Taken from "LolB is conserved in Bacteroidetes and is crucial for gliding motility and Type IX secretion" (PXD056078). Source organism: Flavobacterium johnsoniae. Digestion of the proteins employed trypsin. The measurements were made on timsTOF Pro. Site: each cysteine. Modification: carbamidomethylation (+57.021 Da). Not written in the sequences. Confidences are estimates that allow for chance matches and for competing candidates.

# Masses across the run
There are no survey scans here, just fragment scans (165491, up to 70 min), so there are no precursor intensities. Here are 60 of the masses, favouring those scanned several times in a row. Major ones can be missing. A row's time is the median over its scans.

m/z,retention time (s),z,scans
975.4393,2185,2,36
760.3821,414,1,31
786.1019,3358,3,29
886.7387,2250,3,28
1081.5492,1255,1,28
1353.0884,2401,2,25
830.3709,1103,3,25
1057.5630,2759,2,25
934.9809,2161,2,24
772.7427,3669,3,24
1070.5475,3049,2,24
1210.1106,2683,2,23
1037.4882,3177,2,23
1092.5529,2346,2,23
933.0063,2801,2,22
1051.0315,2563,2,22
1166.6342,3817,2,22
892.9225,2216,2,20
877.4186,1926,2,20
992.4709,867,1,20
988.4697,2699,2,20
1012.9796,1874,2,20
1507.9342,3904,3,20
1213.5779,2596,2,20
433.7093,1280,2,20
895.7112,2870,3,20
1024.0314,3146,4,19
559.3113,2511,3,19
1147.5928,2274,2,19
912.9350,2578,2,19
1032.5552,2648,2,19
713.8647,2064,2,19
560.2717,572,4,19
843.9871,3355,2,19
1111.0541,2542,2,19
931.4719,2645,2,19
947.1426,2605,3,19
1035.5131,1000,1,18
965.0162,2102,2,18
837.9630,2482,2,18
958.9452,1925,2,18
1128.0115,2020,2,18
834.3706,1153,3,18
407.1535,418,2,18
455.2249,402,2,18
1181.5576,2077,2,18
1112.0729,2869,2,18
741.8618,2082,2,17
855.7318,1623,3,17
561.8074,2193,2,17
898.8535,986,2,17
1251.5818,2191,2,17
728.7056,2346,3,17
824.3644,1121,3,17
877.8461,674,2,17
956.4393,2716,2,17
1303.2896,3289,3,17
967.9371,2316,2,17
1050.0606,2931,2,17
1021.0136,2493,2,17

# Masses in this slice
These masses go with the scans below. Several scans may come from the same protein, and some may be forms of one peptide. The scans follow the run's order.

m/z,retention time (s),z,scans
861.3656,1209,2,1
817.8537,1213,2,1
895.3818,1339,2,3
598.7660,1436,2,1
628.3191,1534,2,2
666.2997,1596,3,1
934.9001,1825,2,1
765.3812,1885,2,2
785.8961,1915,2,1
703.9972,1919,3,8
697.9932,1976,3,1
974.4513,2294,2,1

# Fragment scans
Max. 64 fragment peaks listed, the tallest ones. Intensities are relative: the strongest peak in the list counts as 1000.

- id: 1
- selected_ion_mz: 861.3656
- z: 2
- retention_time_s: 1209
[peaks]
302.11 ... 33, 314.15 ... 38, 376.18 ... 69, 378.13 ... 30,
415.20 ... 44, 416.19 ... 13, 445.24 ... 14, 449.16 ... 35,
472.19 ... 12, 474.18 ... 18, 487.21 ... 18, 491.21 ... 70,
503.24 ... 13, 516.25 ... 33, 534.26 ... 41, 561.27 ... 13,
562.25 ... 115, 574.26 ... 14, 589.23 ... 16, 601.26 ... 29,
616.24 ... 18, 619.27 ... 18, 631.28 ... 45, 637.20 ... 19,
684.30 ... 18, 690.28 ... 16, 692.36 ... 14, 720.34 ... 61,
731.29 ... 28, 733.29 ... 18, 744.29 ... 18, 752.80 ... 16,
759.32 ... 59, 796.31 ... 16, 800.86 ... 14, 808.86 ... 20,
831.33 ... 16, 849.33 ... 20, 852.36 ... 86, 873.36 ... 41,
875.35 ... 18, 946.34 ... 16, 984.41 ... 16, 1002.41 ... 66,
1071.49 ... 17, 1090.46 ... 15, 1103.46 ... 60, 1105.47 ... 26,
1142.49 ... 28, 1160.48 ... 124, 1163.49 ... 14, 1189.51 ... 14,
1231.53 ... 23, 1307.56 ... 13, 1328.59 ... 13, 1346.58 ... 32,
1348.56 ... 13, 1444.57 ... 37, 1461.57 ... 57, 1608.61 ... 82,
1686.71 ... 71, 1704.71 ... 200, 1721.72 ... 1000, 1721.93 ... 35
Leading candidate: IFDDAGTENQDTTAHS
Confidence: very strong, 99%
Protein: Uracil phosphoribosyltransferase (SAMN05444388_101904, A0A1M6PUK5)
Fragment matches: {"314.15": "y3+", "415.20": "y4+", "516.25": "y5+", "631.28": "y6+", "759.32": "y7+", "873.36": "y8+", "1002.41": "y9+", "1103.46": "y10+", "1160.48": "y11+", "1231.53": "y12+", "1461.57": "y14+", "731.29": "y14++", "376.18": "b3+", "491.21": "b4+", "562.25": "b5+", "619.27": "b6+", "1307.56": "b12+", "808.86": "b15++", "984.41": "y9-H2O+", "1142.49": "y11-H2O+", "1444.57": "y14-NH3+", "796.31": "y15-NH3++", "601.26": "b6-H2O+", "534.26": "a5+", "852.36": "precursor-H2O++", "1721.72": "precursor+", "378.13": "int. FDD"}

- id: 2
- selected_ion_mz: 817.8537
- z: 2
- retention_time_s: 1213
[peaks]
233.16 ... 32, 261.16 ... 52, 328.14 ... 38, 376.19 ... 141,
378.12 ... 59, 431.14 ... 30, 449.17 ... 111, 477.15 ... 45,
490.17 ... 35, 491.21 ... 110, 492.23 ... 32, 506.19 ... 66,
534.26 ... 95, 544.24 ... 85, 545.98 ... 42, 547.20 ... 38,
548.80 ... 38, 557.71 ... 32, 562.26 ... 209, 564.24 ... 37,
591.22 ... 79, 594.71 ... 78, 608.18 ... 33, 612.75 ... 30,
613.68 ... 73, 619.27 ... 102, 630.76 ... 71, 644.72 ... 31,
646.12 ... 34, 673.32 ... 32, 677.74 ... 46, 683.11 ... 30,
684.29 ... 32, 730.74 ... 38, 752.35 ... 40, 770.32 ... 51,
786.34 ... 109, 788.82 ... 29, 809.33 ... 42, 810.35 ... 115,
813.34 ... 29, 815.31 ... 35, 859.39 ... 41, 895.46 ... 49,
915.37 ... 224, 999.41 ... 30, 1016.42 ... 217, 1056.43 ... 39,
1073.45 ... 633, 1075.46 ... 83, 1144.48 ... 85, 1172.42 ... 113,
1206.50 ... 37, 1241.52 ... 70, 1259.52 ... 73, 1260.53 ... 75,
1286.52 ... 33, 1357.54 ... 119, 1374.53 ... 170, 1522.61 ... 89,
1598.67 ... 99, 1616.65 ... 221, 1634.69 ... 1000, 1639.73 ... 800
Relative to scan 1, the neutral mass is about 87.02 Da lighter. The peaks in common include scan 1's b3+, b4+, b5+ and b6+. Moved by the same mass: that scan's y6+ to 544.24 (y5+ here), y8+ to 786.34 (y7+ here), y9+ to 915.37 (y8+ here), y10+ to 1016.42 (y9+ here), y11+ to 1073.45 (y10+ here).
Leading candidate: IFDDAGTENQDTTAH
Confidence: very strong, 99%
Protein: Uracil phosphoribosyltransferase (SAMN05444388_101904, A0A1M6PUK5)
Fragment matches: {"544.24": "y5+", "786.34": "y7+", "915.37": "y8+", "1016.42": "y9+", "1073.45": "y10+", "1144.48": "y11+", "1259.52": "y12+", "1374.53": "y13+", "261.16": "b2+", "376.19": "b3+", "491.21": "b4+", "562.26": "b5+", "619.27": "b6+", "1206.50": "b11+", "999.41": "y9-NH3+", "1056.43": "y10-NH3+", "564.24": "y11-NH3++", "1241.52": "y12-H2O+", "1357.54": "y13-NH3+", "534.26": "a5+", "809.33": "precursor-NH3++", "1634.69": "precursor+", "449.17": "int. FDDA", "1260.53": "y12+ 13C"}

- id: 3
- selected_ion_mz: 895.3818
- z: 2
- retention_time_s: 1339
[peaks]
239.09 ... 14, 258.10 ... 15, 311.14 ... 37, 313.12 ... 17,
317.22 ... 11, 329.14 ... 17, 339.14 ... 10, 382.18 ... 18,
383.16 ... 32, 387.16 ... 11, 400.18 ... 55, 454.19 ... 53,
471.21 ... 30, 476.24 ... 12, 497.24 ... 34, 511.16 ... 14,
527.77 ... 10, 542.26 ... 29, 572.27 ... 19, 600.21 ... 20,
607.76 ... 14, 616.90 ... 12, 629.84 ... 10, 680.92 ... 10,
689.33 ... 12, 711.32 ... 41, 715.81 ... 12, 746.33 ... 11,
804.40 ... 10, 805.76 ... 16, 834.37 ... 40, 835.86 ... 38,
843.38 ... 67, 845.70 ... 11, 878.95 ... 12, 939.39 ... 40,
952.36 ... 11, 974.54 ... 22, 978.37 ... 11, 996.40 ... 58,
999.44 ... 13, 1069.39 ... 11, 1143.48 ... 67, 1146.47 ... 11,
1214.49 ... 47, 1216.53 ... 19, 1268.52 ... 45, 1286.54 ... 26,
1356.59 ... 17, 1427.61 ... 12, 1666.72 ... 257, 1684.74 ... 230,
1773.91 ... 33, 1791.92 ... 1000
Leading candidate: no confident match

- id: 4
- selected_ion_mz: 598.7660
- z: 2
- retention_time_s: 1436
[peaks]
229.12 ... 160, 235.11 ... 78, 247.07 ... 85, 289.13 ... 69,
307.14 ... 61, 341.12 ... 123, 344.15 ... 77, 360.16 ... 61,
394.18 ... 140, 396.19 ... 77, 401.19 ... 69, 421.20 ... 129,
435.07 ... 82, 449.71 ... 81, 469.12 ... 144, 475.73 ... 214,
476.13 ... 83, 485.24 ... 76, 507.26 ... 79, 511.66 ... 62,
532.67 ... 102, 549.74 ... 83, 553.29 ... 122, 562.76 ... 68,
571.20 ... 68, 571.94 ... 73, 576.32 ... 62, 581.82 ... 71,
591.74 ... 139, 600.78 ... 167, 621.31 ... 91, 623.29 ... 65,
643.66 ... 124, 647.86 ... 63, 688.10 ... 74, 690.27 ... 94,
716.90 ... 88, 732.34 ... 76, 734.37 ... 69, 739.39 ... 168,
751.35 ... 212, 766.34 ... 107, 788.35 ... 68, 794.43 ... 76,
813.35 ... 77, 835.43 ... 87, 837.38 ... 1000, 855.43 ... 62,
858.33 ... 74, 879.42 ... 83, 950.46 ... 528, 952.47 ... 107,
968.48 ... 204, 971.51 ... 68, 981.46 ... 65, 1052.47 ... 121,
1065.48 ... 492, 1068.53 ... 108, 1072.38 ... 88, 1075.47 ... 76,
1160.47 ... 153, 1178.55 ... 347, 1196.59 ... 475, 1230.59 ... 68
Leading candidate: MDISENISCK
Confidence: very strong, 99%
Protein: DegT/DnrJ/EryC1/StrS aminotransferase (Fjoh_0323, A5FN57)
Fragment matches: {"394.18": "y3+", "507.26": "y4+", "621.31": "y5+", "837.38": "y7+", "950.46": "y8+", "475.73": "y8++", "1065.48": "y9+", "247.07": "b2+", "360.16": "b3+", "690.27": "b6+", "289.13": "y2-H2O+", "732.34": "y6-H2O+"}

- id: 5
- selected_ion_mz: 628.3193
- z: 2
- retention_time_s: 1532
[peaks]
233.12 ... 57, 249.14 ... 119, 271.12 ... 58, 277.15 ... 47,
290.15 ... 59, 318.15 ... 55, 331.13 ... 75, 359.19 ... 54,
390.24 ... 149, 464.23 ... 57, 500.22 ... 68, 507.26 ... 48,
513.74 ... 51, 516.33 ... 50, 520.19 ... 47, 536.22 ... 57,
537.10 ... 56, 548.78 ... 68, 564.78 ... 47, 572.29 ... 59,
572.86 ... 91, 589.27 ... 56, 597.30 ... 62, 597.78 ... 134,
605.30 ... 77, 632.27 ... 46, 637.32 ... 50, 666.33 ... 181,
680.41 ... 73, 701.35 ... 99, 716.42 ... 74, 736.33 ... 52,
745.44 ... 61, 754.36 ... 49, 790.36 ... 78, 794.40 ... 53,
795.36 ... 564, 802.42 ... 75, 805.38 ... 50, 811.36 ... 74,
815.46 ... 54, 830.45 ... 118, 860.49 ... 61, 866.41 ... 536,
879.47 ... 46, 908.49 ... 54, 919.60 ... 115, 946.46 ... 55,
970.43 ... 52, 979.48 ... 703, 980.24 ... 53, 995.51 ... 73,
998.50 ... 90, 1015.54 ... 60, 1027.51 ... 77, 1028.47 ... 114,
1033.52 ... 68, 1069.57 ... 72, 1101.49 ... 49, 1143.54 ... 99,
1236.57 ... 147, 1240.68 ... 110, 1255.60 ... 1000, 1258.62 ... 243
Leading candidate: LYLAENGYNAK
Confidence: strong, 90%
Protein: ATP-dependent Clp protease ATP-binding subunit ClpA (SAMN05444388_104303, A0A1M5MU21)
Fragment matches: {"666.33": "y6+", "795.36": "y7+", "866.41": "y8+", "979.48": "y9+", "277.15": "b2+", "390.24": "b3+"}

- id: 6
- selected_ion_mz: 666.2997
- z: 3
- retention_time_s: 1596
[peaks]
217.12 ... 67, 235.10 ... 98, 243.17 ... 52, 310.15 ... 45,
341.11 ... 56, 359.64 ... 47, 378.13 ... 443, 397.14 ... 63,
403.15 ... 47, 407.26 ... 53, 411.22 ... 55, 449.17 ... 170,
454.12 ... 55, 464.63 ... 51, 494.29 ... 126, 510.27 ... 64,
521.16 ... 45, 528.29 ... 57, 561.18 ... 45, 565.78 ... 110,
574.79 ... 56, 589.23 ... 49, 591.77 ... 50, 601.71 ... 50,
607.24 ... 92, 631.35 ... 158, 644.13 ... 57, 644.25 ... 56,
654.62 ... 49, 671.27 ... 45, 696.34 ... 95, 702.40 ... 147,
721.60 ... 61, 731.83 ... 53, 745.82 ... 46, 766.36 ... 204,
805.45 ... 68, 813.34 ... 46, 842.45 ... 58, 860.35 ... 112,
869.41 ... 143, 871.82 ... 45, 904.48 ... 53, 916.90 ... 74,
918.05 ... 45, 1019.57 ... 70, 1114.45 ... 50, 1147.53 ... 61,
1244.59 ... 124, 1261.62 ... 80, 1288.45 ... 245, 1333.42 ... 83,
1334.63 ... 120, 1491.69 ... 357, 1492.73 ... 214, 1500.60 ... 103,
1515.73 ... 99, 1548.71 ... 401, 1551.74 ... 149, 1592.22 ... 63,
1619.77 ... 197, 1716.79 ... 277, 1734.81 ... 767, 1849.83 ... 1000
Leading candidate: FDDAGTENQDTTAHSFLK
Confidence: very strong, 99%
Protein: Uracil phosphoribosyltransferase (SAMN05444388_101904, A0A1M6PUK5)
Fragment matches: {"407.26": "y3+", "494.29": "y4+", "631.35": "y5+", "702.40": "y6+", "904.48": "y8+", "510.27": "y9++", "1261.62": "y11+", "1491.69": "y13+", "1548.71": "y14+", "1619.77": "y15+", "1734.81": "y16+", "1849.83": "y17+", "378.13": "b3+", "449.17": "b4+", "607.24": "b6+", "243.17": "y2-NH3+", "565.78": "y10-NH3++", "1244.59": "y11-NH3+", "766.36": "y14-NH3++", "1716.79": "y16-H2O+", "589.23": "b6-H2O+", "860.35": "b16-H2O++", "916.90": "b17-H2O++", "310.15": "int. TAH"}

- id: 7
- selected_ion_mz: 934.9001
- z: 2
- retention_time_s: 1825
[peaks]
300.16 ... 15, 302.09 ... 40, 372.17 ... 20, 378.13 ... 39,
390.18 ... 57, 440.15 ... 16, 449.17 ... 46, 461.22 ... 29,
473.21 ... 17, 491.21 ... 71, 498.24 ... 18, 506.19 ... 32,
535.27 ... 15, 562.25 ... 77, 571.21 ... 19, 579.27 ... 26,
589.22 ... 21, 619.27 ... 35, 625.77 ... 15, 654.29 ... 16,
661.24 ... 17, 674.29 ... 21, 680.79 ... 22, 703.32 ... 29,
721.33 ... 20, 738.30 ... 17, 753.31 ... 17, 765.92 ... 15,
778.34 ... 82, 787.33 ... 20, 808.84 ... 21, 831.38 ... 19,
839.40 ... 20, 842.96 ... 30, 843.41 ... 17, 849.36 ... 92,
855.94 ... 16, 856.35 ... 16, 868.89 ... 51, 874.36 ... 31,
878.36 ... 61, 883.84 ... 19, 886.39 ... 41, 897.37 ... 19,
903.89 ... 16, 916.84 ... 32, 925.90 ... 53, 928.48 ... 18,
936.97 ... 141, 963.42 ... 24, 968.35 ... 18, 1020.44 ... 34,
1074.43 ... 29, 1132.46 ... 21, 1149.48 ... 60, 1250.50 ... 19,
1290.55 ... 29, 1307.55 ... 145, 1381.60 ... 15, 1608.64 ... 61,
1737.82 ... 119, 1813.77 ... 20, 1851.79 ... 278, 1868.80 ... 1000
Relative to scan 1, this peptide measures about 147.07 Da heavier. The peaks in common include that scan's b4+, b5+, b6+, b12+ and b15++. Moved by the same mass: scan 1's y3+ to 461.22 (y4+ here), y6+ to 778.34 (y7+ here), y8+ to 1020.44 (y9+ here), y9+ to 1149.48 (y10+ here), y14+ to 1608.64 (y15+ here).
Leading candidate: IFDDAGTENQDTTAHSF
Confidence: very strong, 99%
Protein: Uracil phosphoribosyltransferase (SAMN05444388_101904, A0A1M6PUK5)
Fragment matches: {"390.18": "y3+", "461.22": "y4+", "778.34": "y7+", "1020.44": "y9+", "1149.48": "y10+", "625.77": "y11++", "654.29": "y12++", "1608.64": "y15+", "878.36": "y16++", "491.21": "b4+", "562.25": "b5+", "619.27": "b6+", "849.36": "b8+", "963.42": "b9+", "1307.55": "b12+", "808.84": "b15++", "372.17": "y3-H2O+", "1132.46": "y10-NH3+", "680.79": "y13-H2O++", "738.30": "y14-H2O++", "473.21": "b4-H2O+", "1074.43": "b10-NH3+", "925.90": "precursor-H2O++", "1868.80": "precursor+", "449.17": "int. FDDA"}

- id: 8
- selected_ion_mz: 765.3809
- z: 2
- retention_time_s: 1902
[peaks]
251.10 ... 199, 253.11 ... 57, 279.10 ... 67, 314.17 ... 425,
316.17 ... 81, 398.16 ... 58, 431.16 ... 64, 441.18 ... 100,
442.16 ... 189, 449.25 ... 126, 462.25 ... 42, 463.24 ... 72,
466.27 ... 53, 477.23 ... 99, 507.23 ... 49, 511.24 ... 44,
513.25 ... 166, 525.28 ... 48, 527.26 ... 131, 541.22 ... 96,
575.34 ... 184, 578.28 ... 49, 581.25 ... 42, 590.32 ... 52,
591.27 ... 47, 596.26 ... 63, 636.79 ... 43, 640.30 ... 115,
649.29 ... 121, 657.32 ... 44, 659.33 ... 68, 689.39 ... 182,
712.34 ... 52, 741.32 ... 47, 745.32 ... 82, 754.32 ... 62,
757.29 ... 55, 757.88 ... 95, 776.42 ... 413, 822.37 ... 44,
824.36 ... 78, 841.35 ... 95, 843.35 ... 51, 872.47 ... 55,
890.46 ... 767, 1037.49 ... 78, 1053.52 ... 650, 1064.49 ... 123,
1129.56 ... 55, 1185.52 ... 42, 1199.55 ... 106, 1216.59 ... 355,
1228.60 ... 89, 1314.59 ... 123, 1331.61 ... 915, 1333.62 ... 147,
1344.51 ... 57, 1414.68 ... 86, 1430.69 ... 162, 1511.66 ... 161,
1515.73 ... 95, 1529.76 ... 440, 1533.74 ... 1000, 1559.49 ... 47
Leading candidate: VVDYYNSNLDLSK
Confidence: very strong, 99%
Protein: DegT/DnrJ/EryC1/StrS aminotransferase (Fjoh_0323, A5FN57)
Fragment matches: {"575.34": "y5+", "689.39": "y6+", "776.42": "y7+", "890.46": "y8+", "1053.52": "y9+", "527.26": "y9++", "1216.59": "y10+", "1331.61": "y11+", "1430.69": "y12+", "314.17": "b3+", "477.23": "b4+", "640.30": "b5+", "1314.59": "y11-NH3+", "1529.76": "precursor+", "279.10": "int. DY", "442.16": "int. DYY"}

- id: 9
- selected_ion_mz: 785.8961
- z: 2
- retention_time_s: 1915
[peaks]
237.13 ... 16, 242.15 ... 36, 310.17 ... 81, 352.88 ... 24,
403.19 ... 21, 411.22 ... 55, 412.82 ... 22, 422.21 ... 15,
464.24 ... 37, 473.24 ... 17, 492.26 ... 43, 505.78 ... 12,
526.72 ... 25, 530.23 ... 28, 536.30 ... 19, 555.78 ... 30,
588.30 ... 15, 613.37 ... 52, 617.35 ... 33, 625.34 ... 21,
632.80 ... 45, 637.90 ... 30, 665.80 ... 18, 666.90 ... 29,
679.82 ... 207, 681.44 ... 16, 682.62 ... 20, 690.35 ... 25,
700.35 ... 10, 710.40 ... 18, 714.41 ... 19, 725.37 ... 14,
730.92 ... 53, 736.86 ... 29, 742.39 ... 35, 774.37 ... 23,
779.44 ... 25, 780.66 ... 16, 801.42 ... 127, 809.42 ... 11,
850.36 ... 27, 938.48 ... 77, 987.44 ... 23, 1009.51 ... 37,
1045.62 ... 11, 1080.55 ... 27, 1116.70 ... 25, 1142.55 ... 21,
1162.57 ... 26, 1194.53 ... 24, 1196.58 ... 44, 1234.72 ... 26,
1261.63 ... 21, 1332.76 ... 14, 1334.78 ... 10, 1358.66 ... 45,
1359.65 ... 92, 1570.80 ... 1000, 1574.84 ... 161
Leading candidate: VIYDAAHSFGVTYK
Confidence: very strong, 99%
Protein: DegT/DnrJ/EryC1/StrS aminotransferase (Fjoh_0323, A5FN57)
Fragment matches: {"310.17": "y2+", "411.22": "y3+", "801.42": "y7+", "938.48": "y8+", "1009.51": "y9+", "1080.55": "y10+", "1358.66": "y12+", "679.82": "y12++", "1261.63": "b12+", "473.24": "b4-H2O+", "1142.55": "b11-H2O+", "1570.80": "precursor+"}

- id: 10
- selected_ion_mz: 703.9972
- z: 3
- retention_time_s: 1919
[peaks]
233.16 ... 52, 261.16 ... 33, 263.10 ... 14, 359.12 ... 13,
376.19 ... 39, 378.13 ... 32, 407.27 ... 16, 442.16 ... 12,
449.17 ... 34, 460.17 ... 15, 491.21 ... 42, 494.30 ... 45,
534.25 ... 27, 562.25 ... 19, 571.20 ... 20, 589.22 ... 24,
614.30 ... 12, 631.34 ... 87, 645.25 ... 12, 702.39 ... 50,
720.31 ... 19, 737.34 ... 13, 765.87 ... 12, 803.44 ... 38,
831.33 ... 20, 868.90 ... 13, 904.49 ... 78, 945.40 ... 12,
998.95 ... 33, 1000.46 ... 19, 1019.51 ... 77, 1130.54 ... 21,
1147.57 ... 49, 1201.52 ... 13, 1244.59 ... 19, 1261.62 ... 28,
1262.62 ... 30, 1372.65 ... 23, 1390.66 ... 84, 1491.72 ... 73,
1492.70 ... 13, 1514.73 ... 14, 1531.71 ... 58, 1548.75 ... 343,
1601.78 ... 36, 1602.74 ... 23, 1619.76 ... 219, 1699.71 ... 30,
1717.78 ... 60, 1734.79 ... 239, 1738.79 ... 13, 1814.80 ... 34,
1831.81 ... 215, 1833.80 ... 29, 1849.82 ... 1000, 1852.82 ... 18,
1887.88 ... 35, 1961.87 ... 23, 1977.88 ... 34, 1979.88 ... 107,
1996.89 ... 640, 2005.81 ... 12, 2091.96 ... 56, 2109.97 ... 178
Compared with scan 6, the neutral mass is about 113.09 Da heavier. The peaks in common include that scan's y3+, y4+, y6+, y8+, y11+, y15+, y16+ and y17+. Shifted by that mass: that scan's b3+ to 491.21 (b4+ here), b4+ to 562.25 (b5+ here).
Leading candidate: IFDDAGTENQDTTAHSFLK
Confidence: very strong, 99%
Protein: Uracil phosphoribosyltransferase (SAMN05444388_101904, A0A1M6PUK5)
Fragment matches: {"407.27": "y3+", "494.30": "y4+", "702.39": "y6+", "803.44": "y7+", "904.49": "y8+", "1019.51": "y9+", "1147.57": "y10+", "1261.62": "y11+", "1390.66": "y12+", "1491.72": "y13+", "1619.76": "y15+", "1734.79": "y16+", "1849.82": "y17+", "1996.89": "y18+", "998.95": "y18++", "261.16": "b2+", "376.19": "b3+", "491.21": "b4+", "562.25": "b5+", "1130.54": "y10-NH3+", "1244.59": "y11-NH3+", "1372.65": "y12-H2O+", "1531.71": "y14-NH3+", "765.87": "y14-H2O++", "1602.74": "y15-NH3+", "1717.78": "y16-NH3+", "1831.81": "y17-H2O+", "945.40": "b9-H2O+", "233.16": "a2+", "534.25": "a5+", "2109.97": "precursor+", "263.10": "int. FD", "449.17": "int. FDDA", "1262.62": "y11+ 13C"}

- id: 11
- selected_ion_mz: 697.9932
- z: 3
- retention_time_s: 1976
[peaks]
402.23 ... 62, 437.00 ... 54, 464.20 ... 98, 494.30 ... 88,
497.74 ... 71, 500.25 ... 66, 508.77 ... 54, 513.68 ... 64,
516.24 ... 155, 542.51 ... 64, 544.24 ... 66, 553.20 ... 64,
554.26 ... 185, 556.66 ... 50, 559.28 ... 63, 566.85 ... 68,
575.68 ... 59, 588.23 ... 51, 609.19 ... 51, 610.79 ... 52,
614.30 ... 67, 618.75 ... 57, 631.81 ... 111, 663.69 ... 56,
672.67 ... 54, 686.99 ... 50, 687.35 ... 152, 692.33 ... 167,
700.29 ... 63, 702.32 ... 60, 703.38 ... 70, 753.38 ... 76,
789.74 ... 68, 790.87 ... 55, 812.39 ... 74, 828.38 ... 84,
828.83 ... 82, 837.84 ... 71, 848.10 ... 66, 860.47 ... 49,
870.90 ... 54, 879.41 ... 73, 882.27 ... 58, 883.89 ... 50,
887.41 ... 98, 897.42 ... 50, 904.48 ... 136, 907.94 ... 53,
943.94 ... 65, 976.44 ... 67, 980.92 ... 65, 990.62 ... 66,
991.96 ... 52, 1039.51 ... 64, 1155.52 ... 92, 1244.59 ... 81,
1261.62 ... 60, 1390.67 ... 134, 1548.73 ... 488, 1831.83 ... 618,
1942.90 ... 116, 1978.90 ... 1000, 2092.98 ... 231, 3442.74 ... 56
Leading candidate: IFD(-h2o)DAGTENQDTTAHSFLK
Confidence: very weak, 15%
Not ruled out: IFDD(-h2o)AGTENQDTTAHSFLK (very weak, 15%); IFDDAGT(-h2o)ENQDTTAHSFLK (very weak, 10%); something unlisted (weak, 60%)
The peaks do not settle the modification site.
Protein: Uracil phosphoribosyltransferase (SAMN05444388_101904, A0A1M6PUK5), if the peptide is right
Fragment matches for the first candidate: {"494.30": "y4+", "402.23": "y7++", "904.48": "y8+", "1261.62": "y11+", "1390.67": "y12+", "1548.73": "y14+", "1831.83": "y17+", "1978.90": "y18+", "544.24": "b5+", "702.32": "b7+", "1244.59": "y11-NH3+", "980.92": "y18-H2O++", "516.24": "a5+", "692.33": "precursor-NH3+++"}

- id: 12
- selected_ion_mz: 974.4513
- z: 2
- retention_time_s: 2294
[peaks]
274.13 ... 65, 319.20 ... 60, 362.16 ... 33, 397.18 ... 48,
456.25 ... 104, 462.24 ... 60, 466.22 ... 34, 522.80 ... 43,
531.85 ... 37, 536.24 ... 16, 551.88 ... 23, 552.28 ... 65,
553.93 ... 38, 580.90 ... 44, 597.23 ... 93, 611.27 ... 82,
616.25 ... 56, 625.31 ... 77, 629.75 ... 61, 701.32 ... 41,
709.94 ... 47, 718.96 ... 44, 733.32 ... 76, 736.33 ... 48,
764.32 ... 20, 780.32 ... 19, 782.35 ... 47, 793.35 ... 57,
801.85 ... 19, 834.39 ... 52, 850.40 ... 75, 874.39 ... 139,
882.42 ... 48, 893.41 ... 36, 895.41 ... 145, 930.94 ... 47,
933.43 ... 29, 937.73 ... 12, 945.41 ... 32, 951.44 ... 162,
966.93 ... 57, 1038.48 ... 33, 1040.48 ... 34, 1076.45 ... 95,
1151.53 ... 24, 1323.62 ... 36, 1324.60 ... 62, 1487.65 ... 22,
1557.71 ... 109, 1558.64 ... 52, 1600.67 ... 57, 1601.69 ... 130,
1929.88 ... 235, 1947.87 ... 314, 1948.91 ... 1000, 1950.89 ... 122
Leading candidate: SLFNYGDISTCSFHATK
Confidence: very strong, 99%
Protein: DegT/DnrJ/EryC1/StrS aminotransferase (Fjoh_0323, A5FN57)
Fragment matches: {"319.20": "y3+", "456.25": "y4+", "850.40": "y7+", "951.44": "y8+", "1038.48": "y9+", "1151.53": "y10+", "1323.62": "y12+", "874.39": "y15++", "930.94": "y16++", "462.24": "b4+", "625.31": "b5+", "933.43": "y8-H2O+", "780.32": "b7-NH3+", "893.41": "b8-NH3+"}

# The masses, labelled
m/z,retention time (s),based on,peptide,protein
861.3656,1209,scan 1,IFDDAGTENQDTTAHS,Uracil phosphoribosyltransferase (A0A1M6PUK5)
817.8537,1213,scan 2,IFDDAGTENQDTTAH,Uracil phosphoribosyltransferase (A0A1M6PUK5)
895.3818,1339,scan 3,unknown,-
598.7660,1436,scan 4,MDISENISCK,DegT/DnrJ/EryC1/StrS aminotransferase (A5FN57)
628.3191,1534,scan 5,LYLAENGYNAK,ATP-dependent Clp protease ATP-binding subunit ClpA (A0A1M5MU21)
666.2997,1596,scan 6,FDDAGTENQDTTAHSFLK,Uracil phosphoribosyltransferase (A0A1M6PUK5)
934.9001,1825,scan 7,IFDDAGTENQDTTAHSF,Uracil phosphoribosyltransferase (A0A1M6PUK5)
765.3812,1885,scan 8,VVDYYNSNLDLSK,DegT/DnrJ/EryC1/StrS aminotransferase (A5FN57)
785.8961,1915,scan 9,VIYDAAHSFGVTYK,DegT/DnrJ/EryC1/StrS aminotransferase (A5FN57)
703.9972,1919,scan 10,IFDDAGTENQDTTAHSFLK,Uracil phosphoribosyltransferase (A0A1M6PUK5)
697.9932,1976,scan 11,IFD(-h2o)DAGTENQDTTAHSFLK (only a guess),"Uracil phosphoribosyltransferase (A0A1M6PUK5), if the peptide is right"
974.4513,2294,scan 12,SLFNYGDISTCSFHATK,DegT/DnrJ/EryC1/StrS aminotransferase (A5FN57)

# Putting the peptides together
- Scans 1, 2, 6, 7 and 10: 5 peptides of Uracil phosphoribosyltransferase (SAMN05444388_101904, A0A1M6PUK5). These scans cover residues 58-76 of its 76 residues. Scan 11 may belong here too.
- Scans 4, 8, 9 and 12: 4 peptides of DegT/DnrJ/EryC1/StrS aminotransferase (Fjoh_0323, A5FN57). These scans cover residues 149-162, 165-181, 250-262 and 322-331 of its 357 residues.